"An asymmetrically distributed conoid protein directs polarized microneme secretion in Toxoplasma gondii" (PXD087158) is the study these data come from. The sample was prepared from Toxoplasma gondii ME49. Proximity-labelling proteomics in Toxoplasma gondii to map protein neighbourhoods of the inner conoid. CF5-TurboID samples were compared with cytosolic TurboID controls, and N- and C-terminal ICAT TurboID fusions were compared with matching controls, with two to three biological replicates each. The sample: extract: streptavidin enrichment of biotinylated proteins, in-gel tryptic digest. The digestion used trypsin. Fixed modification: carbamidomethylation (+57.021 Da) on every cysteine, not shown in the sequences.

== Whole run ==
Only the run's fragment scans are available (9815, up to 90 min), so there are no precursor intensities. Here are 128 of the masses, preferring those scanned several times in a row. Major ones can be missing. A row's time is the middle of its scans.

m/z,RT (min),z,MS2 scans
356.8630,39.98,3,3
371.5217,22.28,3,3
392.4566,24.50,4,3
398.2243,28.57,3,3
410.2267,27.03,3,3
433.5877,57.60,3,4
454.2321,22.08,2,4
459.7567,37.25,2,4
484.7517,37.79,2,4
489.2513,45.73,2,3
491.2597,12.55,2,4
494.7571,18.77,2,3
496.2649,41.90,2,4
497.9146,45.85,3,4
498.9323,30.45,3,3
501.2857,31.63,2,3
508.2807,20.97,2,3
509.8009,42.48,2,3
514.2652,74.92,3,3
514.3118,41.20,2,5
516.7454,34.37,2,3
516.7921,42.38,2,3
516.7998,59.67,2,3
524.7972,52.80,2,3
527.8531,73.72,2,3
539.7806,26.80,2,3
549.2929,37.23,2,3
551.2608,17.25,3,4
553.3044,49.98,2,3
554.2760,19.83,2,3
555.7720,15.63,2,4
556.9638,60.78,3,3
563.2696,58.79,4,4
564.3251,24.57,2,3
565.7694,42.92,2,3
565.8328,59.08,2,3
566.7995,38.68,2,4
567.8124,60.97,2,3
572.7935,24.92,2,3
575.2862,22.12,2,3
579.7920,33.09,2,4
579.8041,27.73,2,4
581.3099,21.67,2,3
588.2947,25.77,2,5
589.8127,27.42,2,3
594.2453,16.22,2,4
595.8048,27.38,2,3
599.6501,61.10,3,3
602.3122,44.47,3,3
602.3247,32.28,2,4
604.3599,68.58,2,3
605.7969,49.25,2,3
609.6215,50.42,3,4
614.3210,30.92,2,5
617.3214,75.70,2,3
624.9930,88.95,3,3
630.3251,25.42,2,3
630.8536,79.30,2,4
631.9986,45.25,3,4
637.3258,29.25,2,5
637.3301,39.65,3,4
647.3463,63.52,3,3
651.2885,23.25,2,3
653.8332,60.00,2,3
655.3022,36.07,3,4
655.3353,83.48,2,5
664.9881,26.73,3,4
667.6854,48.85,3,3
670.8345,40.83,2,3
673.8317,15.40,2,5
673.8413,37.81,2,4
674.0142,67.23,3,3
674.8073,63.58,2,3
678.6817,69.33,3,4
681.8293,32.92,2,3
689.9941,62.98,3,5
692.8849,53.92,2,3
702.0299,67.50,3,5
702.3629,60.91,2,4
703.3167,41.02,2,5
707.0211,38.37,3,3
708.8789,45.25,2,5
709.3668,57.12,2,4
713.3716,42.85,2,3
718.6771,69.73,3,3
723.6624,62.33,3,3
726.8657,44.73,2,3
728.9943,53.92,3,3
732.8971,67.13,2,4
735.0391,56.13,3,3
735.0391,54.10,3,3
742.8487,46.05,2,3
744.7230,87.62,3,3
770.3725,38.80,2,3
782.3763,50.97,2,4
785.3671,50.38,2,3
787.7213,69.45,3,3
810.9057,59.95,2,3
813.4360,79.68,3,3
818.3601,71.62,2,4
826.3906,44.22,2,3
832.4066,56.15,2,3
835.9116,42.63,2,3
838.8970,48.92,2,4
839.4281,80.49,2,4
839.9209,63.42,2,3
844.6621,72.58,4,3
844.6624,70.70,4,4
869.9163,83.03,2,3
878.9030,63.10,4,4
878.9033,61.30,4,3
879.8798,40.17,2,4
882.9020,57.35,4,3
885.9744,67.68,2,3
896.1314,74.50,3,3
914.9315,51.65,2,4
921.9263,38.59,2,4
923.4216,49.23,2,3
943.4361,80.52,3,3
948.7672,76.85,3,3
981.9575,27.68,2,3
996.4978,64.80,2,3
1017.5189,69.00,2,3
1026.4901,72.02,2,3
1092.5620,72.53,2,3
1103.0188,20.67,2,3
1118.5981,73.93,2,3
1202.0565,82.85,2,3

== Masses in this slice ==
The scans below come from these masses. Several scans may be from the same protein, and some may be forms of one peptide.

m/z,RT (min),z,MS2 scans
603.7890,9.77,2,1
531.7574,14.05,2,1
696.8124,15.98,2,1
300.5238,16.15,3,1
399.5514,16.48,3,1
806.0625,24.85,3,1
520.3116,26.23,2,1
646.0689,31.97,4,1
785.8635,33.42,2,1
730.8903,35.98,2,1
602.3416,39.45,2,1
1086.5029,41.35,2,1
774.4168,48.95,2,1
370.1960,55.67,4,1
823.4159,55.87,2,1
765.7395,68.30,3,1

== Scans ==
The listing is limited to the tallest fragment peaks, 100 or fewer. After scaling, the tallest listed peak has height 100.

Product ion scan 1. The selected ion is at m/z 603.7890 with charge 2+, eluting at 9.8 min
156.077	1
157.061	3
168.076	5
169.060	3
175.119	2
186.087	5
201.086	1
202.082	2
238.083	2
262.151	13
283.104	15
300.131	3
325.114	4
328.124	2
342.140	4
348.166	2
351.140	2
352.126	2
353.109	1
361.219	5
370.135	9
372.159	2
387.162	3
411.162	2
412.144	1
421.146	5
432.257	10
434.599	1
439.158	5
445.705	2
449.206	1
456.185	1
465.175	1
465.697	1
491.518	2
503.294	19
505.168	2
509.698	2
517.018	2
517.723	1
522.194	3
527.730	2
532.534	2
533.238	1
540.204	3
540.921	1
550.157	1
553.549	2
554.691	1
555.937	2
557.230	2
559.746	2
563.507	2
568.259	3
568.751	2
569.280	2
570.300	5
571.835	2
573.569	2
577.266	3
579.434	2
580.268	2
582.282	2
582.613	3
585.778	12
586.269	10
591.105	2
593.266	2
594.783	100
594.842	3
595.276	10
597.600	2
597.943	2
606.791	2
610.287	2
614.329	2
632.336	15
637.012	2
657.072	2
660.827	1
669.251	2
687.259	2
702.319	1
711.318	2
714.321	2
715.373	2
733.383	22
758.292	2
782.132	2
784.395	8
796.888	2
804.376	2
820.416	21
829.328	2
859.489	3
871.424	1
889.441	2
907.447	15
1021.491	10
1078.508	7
First choice: QGNSSTEAAVSR (99%)
From: Uncharacterized protein (TGME49_209500, S8GKG9)
Annotation: y1 (175.119) | y2 (262.151) | y3 (361.219) | y4 (432.257) | y5 (503.294) | y6 (632.336) | y7 (733.383) | y8 (820.416) | y9 (907.447) | y10 (1021.491) | y11 (1078.508) | b2 (186.087) | b3 (300.131) | b4 (387.162) | y6-H2O (614.329) | y7-H2O (715.373) | y9-H2O (889.441) | b2-H2O (168.076) | b2-NH3 (169.060) | b3-NH3 (283.104) | b4-NH3 (370.135) | b5-H2O (456.185) | b6-H2O (557.230) | b7-NH3 (687.259) | b8-NH3 (758.292) | b9-NH3 (829.328) | parent-H2O^2 (594.783) | parent-NH3^2 (595.276) | int. EA (201.086) | int. NS (202.082)

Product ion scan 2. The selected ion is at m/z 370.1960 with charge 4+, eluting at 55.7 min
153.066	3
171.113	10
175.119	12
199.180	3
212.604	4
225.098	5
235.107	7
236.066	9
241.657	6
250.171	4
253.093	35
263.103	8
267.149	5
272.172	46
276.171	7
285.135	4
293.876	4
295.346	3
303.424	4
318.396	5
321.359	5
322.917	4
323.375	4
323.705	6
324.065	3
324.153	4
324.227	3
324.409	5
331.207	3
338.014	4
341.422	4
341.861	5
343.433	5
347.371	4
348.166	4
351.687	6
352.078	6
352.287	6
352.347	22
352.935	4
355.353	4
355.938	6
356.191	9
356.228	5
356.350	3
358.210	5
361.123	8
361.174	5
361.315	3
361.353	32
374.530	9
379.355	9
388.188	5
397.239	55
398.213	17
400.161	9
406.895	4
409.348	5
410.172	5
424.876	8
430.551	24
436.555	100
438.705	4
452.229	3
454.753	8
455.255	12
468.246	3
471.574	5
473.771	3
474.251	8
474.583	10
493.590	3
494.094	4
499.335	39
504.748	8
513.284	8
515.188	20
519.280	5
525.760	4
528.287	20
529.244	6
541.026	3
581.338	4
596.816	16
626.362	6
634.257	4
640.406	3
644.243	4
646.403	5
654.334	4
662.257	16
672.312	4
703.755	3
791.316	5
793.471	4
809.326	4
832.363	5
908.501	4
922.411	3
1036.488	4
First choice: GLDHFDFFKVPR (99%)
From: Uncharacterized protein (TGME49_209500, S8GKG9)
Annotation: y1 (175.119) | y2 (272.172) | y4 (499.335) | y4^2 (250.171) | y5 (646.403) | y5^2 (323.705) | y6 (793.471) | y6^2 (397.239) | y7 (908.501) | y7^2 (454.753) | y8^2 (528.287) | y9^2 (596.816) | y9^3 (398.213) | y10^2 (654.334) | y10^3 (436.555) | y11^3 (474.251) | y11^4 (355.938) | b2 (171.113) | b7 (832.363) | y4-NH3^2 (241.657) | y8-H2O^2 (519.280) | int. DH-CO (225.098) | int. FD-CO (235.107) | int. DH (253.093) | int. FD (263.103) | int. FK (276.171) | int. HF (285.135) | int. DHF (400.161) | int. FDF (410.172) | int. DHFD (515.188) | y11^4 M+1 (356.191) | y11^3 M+1 (474.583)

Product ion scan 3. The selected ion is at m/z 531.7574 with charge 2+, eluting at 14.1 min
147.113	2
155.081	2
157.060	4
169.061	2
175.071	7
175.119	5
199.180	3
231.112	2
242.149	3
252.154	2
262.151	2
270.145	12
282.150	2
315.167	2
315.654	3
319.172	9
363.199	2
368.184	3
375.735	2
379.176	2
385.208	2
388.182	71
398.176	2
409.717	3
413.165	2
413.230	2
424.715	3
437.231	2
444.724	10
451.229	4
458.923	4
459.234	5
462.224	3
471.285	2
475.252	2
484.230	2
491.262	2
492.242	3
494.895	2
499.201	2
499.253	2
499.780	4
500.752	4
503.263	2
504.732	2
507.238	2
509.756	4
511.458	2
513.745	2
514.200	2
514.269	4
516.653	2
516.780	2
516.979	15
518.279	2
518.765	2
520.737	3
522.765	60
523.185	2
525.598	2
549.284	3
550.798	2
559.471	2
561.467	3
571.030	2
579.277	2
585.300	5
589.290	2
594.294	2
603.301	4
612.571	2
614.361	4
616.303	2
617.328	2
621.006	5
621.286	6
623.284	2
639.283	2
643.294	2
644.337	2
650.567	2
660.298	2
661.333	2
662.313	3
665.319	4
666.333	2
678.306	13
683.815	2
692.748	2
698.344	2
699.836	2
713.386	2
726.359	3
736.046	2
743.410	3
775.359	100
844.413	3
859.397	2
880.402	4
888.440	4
First choice: SSLPGEETSR (99%)
From: Uncharacterized protein (TGME49_209500, S8GKG9)
Annotation: y1 (175.119) | y2 (262.151) | y3 (363.199) | y4 (492.242) | y5 (621.286) | y6 (678.306) | y7 (775.359) | y7^2 (388.182) | y8 (888.440) | y8^2 (444.724) | b2 (175.071) | b4 (385.208) | y6-H2O (660.298) | y7-H2O^2 (379.176) | b2-H2O (157.060) | b3-H2O (270.145) | int. PG (155.081) | int. PGEE (413.165)

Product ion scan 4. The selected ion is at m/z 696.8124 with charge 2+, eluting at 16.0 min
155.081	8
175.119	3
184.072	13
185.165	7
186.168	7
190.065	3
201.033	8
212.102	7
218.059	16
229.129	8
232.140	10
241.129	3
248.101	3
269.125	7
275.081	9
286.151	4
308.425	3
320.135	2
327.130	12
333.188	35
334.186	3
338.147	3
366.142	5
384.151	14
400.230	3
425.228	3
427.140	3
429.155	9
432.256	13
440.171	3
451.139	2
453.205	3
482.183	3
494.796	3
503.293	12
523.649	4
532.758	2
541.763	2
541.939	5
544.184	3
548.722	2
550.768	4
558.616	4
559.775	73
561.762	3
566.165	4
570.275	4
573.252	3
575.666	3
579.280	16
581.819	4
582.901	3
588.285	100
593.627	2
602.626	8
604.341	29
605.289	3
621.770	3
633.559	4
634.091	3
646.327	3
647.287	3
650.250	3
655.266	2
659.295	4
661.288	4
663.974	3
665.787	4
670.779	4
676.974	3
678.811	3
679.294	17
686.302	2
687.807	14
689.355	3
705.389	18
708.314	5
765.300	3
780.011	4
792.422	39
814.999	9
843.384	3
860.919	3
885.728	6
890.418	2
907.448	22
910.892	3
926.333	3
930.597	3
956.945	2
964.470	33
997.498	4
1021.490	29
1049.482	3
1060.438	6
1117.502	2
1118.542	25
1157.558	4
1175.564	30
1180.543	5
First choice: GCGPGGDSTTAVTGR (99%)
From: Uncharacterized protein (TGME49_209500, S8GKG9)
Annotation: y1 (175.119) | y2 (232.140) | y3 (333.188) | y4 (432.256) | y5 (503.293) | y6 (604.341) | y7 (705.389) | y8 (792.422) | y9 (907.448) | y10 (964.470) | y11 (1021.490) | y12 (1118.542) | y12^2 (559.775) | y13 (1175.564) | y13^2 (588.285) | b2 (218.059) | b3 (275.081) | b5 (429.155) | b12 (1060.438) | y9-NH3 (890.418) | y12-H2O^2 (550.768) | y13-H2O (1157.558) | y13-H2O^2 (579.280) | y14-H2O^2 (659.295) | a2 (190.065) | parent-H2O^2 (687.807) | int. GP (155.081) | int. GPG (212.102) | int. GPGG (269.125) | int. PGGD (327.130)

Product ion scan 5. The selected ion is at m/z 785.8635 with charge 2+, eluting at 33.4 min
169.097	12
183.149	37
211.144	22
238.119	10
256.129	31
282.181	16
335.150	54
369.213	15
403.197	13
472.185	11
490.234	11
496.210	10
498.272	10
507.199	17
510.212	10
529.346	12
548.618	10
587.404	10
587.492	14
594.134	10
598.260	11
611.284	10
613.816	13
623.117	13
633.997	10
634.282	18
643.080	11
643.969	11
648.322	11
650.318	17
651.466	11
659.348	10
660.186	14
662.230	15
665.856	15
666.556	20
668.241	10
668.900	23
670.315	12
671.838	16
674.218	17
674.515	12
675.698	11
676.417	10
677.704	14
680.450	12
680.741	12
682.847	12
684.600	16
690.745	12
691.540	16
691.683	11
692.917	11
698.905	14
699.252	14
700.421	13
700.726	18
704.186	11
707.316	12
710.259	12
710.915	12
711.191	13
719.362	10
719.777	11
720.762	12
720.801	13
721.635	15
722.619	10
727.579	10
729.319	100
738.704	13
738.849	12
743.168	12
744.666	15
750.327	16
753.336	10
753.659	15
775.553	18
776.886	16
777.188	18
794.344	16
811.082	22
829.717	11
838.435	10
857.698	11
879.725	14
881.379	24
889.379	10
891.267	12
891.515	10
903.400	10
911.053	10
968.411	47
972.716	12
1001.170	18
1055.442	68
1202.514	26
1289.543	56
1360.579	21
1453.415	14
First choice: LPASFSSSSTVGDCR (99%)
From: Uncharacterized protein (TGME49_209500, S8GKG9)
Annotation: y2 (335.150) | y4 (507.199) | y6 (707.316) | y7 (794.344) | y8 (881.379) | y9 (968.411) | y10 (1055.442) | y11 (1202.514) | y12 (1289.543) | y13 (1360.579) | y14^2 (729.319) | b2 (211.144) | b3 (282.181) | b4 (369.213) | y14-NH3^2 (720.801) | b5-H2O (498.272) | a2 (183.149) | int. PAS-H2O (238.119) | int. PAS (256.129) | int. PASF (403.197)

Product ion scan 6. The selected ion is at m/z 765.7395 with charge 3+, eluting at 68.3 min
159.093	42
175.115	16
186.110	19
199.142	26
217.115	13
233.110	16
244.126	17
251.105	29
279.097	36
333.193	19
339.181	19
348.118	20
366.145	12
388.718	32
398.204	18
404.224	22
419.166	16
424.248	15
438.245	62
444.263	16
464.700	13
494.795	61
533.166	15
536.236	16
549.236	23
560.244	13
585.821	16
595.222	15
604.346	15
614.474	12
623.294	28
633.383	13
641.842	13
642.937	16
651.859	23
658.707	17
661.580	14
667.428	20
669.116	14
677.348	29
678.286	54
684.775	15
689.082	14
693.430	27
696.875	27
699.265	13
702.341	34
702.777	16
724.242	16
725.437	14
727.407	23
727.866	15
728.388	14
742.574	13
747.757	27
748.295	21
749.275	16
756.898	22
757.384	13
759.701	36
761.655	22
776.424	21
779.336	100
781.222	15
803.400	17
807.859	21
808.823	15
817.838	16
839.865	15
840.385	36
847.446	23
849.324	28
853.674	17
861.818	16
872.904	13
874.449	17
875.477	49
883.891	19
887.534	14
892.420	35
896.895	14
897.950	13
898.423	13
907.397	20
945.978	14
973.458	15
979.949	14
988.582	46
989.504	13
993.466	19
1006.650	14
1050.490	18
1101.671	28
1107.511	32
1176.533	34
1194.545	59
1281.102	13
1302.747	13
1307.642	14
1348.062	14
First choice: TPVELHVVLLSGGTLTEDVCR (99%)
From: Uncharacterized protein (TGME49_209500, S8GKG9)
Annotation: y5 (678.286) | y6 (779.336) | y7 (892.420) | y8 (993.466) | y9 (1050.490) | y10 (1107.511) | y11 (1194.545) | y12 (1307.642) | b6^2 (339.181) | b7 (776.424) | b7^2 (388.718) | b9 (988.582) | b9^2 (494.795) | b10 (1101.671) | b13 (1302.747) | y11-H2O (1176.533) | y13-NH3^2 (702.341)

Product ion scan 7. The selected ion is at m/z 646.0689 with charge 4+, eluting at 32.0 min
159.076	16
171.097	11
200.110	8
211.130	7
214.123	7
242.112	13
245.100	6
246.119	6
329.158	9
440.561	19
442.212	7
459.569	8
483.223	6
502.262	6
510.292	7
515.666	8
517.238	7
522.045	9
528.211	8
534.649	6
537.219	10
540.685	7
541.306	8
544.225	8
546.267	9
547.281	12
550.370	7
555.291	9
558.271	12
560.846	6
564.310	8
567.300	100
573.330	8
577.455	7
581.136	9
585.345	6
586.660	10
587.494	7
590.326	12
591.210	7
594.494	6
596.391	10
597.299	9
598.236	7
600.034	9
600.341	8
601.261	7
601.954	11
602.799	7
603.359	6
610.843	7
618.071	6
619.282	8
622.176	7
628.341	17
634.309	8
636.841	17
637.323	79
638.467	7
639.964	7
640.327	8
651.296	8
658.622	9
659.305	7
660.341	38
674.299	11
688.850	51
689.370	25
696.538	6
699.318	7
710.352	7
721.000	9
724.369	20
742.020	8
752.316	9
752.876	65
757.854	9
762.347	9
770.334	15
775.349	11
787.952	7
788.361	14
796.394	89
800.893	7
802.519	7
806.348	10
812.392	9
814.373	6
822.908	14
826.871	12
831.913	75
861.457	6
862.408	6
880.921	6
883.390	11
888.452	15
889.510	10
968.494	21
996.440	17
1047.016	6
First choice: ASTSAATSELASGAGPEFSSDTKRPR (90%)
From: Uncharacterized protein (TGME49_209500, S8GKG9)
Annotation: y11^2 (660.341) | y11^3 (440.561) | y12^2 (688.850) | y12^3 (459.569) | y13^2 (724.369) | y14^2 (752.876) | y14^3 (502.262) | y15^2 (796.394) | y16^2 (831.913) | y17^2 (888.452) | y20^2 (1047.016) | b2 (159.076) | b9 (806.348) | y10-H2O^2 (602.799) | y16-H2O^2 (822.908) | b3-H2O (242.112) | b8-H2O (659.305)

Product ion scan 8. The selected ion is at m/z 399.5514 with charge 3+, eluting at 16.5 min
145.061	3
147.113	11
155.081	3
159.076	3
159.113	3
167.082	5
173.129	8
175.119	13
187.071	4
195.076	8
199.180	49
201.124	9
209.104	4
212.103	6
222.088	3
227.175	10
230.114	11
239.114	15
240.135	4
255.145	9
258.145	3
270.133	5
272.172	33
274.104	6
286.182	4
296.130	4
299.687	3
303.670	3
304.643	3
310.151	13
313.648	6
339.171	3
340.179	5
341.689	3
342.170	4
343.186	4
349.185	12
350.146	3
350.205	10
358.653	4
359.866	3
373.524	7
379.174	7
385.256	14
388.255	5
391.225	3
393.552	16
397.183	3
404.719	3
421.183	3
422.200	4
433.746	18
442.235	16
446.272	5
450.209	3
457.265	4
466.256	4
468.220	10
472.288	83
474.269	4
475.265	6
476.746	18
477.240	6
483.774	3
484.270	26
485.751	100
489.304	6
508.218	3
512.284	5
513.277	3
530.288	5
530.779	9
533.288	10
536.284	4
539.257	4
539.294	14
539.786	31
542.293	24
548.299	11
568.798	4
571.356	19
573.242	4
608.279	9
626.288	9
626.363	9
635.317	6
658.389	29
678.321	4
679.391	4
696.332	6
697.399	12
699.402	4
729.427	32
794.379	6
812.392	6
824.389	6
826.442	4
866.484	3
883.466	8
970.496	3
First choice: TQTHASVSLPR (99%)
From: Uncharacterized protein (TGME49_209500, S8GKG9)
Annotation: y1 (175.119) | y2 (272.172) | y3 (385.256) | y4 (472.288) | y5 (571.356) | y5^2 (286.182) | y6 (658.389) | y7 (729.427) | y8 (866.484) | y8^2 (433.746) | y9^2 (484.270) | y10^2 (548.299) | b2 (230.114) | b4 (468.220) | b5 (539.257) | b5^2 (270.133) | b6 (626.288) | b6^2 (313.648) | b8 (812.392) | y2-NH3 (255.145) | y9-H2O^2 (475.265) | y10-H2O^2 (539.294) | y10-NH3^2 (539.786) | b2-H2O (212.103) | b4-H2O (450.209) | b6-H2O (608.279) | b6-H2O^2 (304.643) | b8-H2O (794.379) | parent-H2O^3 (393.552) | int. AS (159.076) | int. SL-CO (173.129) | int. SL (201.124) | int. HA (209.104) | int. TH (239.114) | int. ASV-H2O (240.135) | int. ASV (258.145) | int. THA (310.151) | int. THAS (397.183)

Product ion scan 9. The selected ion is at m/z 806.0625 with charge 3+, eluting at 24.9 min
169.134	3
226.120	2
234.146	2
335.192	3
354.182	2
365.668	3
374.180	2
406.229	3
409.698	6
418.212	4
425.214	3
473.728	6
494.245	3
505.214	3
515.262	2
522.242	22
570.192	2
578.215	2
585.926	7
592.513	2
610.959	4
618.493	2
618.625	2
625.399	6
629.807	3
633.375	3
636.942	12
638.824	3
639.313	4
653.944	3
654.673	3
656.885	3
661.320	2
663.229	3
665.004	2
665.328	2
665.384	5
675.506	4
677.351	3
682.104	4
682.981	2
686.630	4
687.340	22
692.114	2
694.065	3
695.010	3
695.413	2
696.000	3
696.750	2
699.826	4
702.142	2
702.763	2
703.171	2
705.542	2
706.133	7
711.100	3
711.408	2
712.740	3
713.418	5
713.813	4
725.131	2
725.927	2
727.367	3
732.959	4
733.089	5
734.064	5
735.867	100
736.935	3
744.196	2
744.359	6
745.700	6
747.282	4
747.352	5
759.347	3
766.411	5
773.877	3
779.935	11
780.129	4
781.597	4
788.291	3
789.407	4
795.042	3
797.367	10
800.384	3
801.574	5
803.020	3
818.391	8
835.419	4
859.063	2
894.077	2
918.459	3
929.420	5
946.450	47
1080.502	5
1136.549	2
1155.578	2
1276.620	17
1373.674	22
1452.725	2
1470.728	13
First choice: GQHAQPQAQPPPVSAQECVATSK (99%)
From: Uncharacterized protein (TGME49_209500, S8GKG9)
Annotation: y2 (234.146) | y3 (335.192) | y4 (406.229) | y6 (665.328) | y10 (1080.502) | y12 (1276.620) | y13 (1373.674) | y13^2 (687.340) | y14 (1470.728) | y14^2 (735.867) | y16^2 (835.419) | b5 (522.242) | b7 (747.352) | b7^2 (374.180) | b8 (818.391) | b8^2 (409.698) | b9 (946.450) | b9^2 (473.728) | y12-H2O^2 (629.807) | y14-H2O (1452.725) | b5-NH3 (505.214) | b7-NH3^2 (365.668) | b9-NH3 (929.420) | a5 (494.245) | a9 (918.459) | parent-NH3^3 (800.384) | int. QP (226.120) | int. AQPQ (425.214)

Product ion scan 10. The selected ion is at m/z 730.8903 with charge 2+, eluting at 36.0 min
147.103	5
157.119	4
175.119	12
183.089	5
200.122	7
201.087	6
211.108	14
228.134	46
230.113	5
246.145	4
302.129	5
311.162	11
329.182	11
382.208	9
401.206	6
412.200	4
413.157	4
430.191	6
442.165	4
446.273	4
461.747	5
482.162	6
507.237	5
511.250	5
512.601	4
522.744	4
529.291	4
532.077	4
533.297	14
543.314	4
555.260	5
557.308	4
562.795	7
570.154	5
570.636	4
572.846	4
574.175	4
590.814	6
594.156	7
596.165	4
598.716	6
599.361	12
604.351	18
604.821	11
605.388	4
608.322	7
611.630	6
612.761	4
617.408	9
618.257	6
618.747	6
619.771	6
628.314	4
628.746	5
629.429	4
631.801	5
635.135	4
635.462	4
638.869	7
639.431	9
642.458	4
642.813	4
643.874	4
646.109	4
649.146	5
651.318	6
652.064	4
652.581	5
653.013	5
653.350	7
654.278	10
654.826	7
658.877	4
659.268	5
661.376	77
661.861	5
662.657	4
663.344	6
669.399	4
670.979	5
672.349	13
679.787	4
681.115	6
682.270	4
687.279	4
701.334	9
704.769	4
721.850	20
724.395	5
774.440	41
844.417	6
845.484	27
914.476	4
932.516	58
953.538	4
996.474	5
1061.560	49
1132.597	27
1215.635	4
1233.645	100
First choice: VQTAESALGASSALR (99%)
From: Uncharacterized protein (TGME49_209500, S8GKG9)
Annotation: y1 (175.119) | y4 (446.273) | y8 (774.440) | y9 (845.484) | y10 (932.516) | y11 (1061.560) | y12 (1132.597) | y13 (1233.645) | b2 (228.134) | b3 (329.182) | y13-H2O (1215.635) | y13-H2O^2 (608.322) | y14-H2O^2 (672.349) | b2-NH3 (211.108) | b4-H2O (382.208) | b5-H2O (511.250) | int. AE (201.087) | int. QT (230.113) | int. ESAL (401.206) | int. QTAE (430.191)

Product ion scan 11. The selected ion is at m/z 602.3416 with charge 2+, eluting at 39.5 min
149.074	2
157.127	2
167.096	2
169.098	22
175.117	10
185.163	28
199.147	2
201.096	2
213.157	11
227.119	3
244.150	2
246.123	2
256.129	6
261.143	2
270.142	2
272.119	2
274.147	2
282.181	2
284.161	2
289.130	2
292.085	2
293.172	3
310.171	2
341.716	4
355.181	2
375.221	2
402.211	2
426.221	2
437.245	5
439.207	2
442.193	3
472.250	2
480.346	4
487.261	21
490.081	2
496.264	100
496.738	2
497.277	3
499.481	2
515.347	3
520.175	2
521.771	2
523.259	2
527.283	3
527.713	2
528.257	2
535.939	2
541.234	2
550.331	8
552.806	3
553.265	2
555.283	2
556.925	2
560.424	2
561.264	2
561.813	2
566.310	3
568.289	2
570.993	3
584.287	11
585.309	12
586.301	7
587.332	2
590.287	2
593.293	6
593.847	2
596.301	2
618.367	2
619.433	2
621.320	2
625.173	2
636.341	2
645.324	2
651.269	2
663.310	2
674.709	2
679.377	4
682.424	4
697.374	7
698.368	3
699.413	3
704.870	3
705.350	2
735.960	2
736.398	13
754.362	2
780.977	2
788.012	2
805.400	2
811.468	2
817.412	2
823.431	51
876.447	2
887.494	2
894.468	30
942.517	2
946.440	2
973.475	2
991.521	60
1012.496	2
First choice: VLPASGEIYVR (99%)
From: Uncharacterized protein (TGME49_209500, S8GKG9)
Annotation: y1 (175.117) | y4 (550.331) | y5 (679.377) | y6 (736.398) | y7 (823.431) | y8 (894.468) | y9 (991.521) | y9^2 (496.264) | y10^2 (552.806) | b2 (213.157) | y9-H2O^2 (487.261) | b7-H2O (636.341) | a2 (185.163) | int. PA (169.098) | int. PAS (256.129) | int. LPA (282.181) | int. PASGE (442.193)

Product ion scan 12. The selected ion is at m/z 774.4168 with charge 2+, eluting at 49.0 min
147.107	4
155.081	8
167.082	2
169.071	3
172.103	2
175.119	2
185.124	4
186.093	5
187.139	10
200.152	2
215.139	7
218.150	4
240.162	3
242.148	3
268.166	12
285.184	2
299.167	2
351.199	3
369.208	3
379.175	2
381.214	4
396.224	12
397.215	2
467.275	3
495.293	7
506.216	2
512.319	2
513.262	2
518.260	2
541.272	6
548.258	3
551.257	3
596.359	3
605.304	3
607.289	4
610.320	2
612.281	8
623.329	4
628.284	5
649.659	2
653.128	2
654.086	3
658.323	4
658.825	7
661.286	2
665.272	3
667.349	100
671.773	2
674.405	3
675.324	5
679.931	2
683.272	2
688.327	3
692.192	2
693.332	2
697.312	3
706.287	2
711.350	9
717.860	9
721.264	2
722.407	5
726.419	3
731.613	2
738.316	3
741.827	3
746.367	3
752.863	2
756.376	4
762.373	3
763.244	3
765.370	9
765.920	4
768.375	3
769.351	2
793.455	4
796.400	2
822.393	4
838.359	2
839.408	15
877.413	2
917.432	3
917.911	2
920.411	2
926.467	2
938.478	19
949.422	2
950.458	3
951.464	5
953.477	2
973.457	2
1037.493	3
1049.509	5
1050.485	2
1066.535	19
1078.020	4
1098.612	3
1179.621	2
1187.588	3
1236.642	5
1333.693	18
First choice: LTPGLQVQVACYAK (99%)
From: Uncharacterized protein (TGME49_209500, S8GKG9)
Annotation: y2 (218.150) | y3 (381.214) | y5 (612.281) | y6 (711.350) | y7 (839.408) | y8 (938.478) | y9 (1066.535) | y10 (1179.621) | y11 (1236.642) | y12 (1333.693) | y12^2 (667.349) | b2 (215.139) | y9-NH3 (1049.509) | b4-H2O (351.199) | int. PG (155.081) | int. LQ (242.148) | int. PGL (268.166) | int. PGLQ (396.224) | int. PGLQV (495.293)

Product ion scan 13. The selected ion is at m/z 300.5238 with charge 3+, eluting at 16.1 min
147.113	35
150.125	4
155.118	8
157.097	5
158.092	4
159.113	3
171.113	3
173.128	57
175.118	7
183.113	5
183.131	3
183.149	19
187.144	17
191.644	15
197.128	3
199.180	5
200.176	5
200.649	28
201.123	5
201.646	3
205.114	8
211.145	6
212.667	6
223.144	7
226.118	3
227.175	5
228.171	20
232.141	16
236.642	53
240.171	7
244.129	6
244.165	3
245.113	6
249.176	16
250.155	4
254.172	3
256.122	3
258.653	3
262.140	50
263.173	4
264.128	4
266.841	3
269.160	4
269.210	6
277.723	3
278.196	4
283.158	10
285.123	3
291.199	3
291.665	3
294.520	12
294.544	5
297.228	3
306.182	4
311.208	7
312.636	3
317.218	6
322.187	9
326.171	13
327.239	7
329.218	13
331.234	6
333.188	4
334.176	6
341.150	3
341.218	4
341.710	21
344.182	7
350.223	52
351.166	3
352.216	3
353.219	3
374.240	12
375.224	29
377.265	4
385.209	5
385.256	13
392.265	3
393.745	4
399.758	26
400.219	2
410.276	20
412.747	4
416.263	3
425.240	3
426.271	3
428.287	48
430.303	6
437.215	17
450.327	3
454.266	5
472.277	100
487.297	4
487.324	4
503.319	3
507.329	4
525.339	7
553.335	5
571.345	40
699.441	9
First choice: TVKVPLDK (99%)
From: Uncharacterized protein (TGME49_209500, S8GKG9)
Annotation: y1 (147.113) | y2 (262.140) | y3 (375.224) | y4 (472.277) | y4^2 (236.642) | y5 (571.345) | y6 (699.441) | y6^2 (350.223) | y7^2 (399.758) | y7^3 (266.841) | b2 (201.123) | b3 (329.218) | b4 (428.287) | b5 (525.339) | b5^2 (263.173) | y2-H2O (244.129) | y2-NH3 (245.113) | y4-H2O (454.266) | y5-H2O (553.335) | y6-H2O^2 (341.218) | y6-NH3^2 (341.710) | b2-H2O (183.113) | b3-H2O (311.208) | b4-H2O (410.276) | b5-H2O (507.329) | a2 (173.128) | parent-H2O^3 (294.520) | int. PL-CO (183.149) | int. VP (197.128) | int. VK-CO (200.176) | int. PL (211.145) | int. VK (228.171) | int. PLD (326.171) | int. VKV (327.239) | int. VPLD (425.240)

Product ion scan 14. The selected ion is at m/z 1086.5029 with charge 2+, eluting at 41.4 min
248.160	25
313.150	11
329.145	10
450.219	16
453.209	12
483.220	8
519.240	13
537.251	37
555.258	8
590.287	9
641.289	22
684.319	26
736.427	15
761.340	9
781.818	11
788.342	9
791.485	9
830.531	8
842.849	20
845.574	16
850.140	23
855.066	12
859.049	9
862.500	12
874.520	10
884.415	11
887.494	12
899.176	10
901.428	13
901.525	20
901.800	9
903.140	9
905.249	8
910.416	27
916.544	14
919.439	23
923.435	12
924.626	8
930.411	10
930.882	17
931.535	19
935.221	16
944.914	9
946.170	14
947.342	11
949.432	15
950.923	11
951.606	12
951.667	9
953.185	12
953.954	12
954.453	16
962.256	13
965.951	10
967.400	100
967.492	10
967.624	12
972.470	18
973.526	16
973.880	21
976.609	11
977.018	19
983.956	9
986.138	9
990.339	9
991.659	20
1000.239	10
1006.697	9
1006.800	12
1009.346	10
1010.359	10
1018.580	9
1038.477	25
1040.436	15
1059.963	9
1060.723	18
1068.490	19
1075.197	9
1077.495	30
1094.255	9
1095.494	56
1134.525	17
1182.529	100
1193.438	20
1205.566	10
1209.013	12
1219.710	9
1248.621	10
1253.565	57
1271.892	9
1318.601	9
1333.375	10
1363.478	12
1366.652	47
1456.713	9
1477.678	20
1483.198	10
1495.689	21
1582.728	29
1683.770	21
First choice: ASTSAATSELASGAGPEFSSDTK (99%)
From: Uncharacterized protein (TGME49_209500, S8GKG9)
Annotation: y2 (248.160) | y4 (450.219) | y5 (537.251) | y6 (684.319) | y8 (910.416) | y10 (1038.477) | y11 (1095.494) | y12 (1182.529) | y13 (1253.565) | y14 (1366.652) | y15 (1495.689) | y16 (1582.728) | y17 (1683.770) | b10 (919.439) | b13 (1134.525) | b14 (1205.566) | y5-H2O (519.240) | y9-H2O (949.432) | y15-H2O (1477.678) | b4-H2O (329.145) | b9-H2O (788.342) | b10-H2O (901.428) | b11-H2O (972.470)

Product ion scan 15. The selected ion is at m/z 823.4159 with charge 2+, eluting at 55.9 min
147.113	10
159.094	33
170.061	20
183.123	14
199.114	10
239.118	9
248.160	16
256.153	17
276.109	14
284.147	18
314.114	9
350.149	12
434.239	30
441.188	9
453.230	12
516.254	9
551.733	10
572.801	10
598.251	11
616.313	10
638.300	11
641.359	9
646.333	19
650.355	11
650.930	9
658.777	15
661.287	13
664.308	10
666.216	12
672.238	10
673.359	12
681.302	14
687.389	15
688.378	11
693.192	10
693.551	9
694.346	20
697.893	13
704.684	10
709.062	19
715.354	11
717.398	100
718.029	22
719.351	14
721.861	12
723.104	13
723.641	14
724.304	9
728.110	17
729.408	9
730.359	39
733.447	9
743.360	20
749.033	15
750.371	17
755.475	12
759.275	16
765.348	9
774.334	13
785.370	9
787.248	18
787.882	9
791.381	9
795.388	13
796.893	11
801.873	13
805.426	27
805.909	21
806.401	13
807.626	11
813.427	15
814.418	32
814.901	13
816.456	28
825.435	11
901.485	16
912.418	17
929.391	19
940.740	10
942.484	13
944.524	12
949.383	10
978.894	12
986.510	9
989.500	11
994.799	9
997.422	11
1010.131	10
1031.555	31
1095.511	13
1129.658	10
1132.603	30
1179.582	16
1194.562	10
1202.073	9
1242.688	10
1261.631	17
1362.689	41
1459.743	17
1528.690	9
First choice: WPTETSQVPSVWTK (99%)
From: Uncharacterized protein (TGME49_209500, S8GKG9)
Annotation: y1 (147.113) | y2 (248.160) | y3 (434.239) | y6 (717.398) | y7 (816.456) | y8 (944.524) | y9 (1031.555) | y10 (1132.603) | y11 (1261.631) | y12 (1362.689) | y13 (1459.743) | y13-NH3^2 (721.861) | b8-NH3 (912.418) | b10-H2O (1095.511) | b11-H2O (1194.562) | parent-H2O^2 (814.418) | parent-NH3^2 (814.901) | imm(W) (159.094)

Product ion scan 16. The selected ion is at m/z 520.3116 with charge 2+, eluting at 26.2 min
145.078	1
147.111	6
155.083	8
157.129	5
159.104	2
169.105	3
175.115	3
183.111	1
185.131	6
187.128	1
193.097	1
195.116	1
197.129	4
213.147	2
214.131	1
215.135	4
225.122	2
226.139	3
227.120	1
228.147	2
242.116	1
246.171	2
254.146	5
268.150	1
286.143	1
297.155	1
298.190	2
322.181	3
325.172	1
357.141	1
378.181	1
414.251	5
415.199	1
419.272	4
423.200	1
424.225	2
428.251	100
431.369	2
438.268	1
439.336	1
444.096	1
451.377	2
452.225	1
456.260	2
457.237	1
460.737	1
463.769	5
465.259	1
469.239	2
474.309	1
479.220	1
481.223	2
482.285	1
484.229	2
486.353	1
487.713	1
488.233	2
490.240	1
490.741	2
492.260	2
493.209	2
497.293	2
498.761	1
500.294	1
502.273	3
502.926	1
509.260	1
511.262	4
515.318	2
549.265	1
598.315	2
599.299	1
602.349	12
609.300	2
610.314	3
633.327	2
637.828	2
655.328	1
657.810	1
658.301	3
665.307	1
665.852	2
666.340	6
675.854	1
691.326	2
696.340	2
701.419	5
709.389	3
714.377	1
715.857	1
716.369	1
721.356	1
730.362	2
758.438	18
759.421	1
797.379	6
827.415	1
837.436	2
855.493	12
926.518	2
First choice: IAPGVSTPAVK (99%)
From: Uncharacterized protein (TGME49_209500, S8GKG9)
Annotation: y1 (147.111) | y5 (515.318) | y6 (602.349) | y7 (701.419) | y8 (758.438) | y9 (855.493) | y9^2 (428.251) | y10 (926.518) | y10^2 (463.769) | b2 (185.131) | b5 (438.268) | int. PG (155.083)

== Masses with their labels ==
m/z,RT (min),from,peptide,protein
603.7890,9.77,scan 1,QGNSSTEAAVSR,Uncharacterized protein (S8GKG9)
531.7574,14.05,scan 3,SSLPGEETSR,Uncharacterized protein (S8GKG9)
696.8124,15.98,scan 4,GCGPGGDSTTAVTGR,Uncharacterized protein (S8GKG9)
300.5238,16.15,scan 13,TVKVPLDK,Uncharacterized protein (S8GKG9)
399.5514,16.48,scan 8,TQTHASVSLPR,Uncharacterized protein (S8GKG9)
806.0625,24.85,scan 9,GQHAQPQAQPPPVSAQECVATSK,Uncharacterized protein (S8GKG9)
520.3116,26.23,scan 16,IAPGVSTPAVK,Uncharacterized protein (S8GKG9)
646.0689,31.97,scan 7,ASTSAATSELASGAGPEFSSDTKRPR,Uncharacterized protein (S8GKG9)
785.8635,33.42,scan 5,LPASFSSSSTVGDCR,Uncharacterized protein (S8GKG9)
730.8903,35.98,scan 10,VQTAESALGASSALR,Uncharacterized protein (S8GKG9)
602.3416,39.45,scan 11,VLPASGEIYVR,Uncharacterized protein (S8GKG9)
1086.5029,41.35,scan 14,ASTSAATSELASGAGPEFSSDTK,Uncharacterized protein (S8GKG9)
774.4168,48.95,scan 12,LTPGLQVQVACYAK,Uncharacterized protein (S8GKG9)
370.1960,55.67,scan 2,GLDHFDFFKVPR,Uncharacterized protein (S8GKG9)
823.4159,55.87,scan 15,WPTETSQVPSVWTK,Uncharacterized protein (S8GKG9)
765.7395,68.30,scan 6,TPVELHVVLLSGGTLTEDVCR,Uncharacterized protein (S8GKG9)

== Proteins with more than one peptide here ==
- Scans 1, 2, 3, 4, 5, 6, 7, 8, 9, 10, 11, 12, 13, 14, 15 and 16: 16 peptides of Uncharacterized protein (TGME49_209500, S8GKG9). These scans cover residues 69-79, 129-143, 354-368, 551-573, 659-670, 703-743, 764-773, 917-924, 999-1012, 1047-1057, 1171-1195, 1217-1228 and 1351-1371 of its 3082 residues.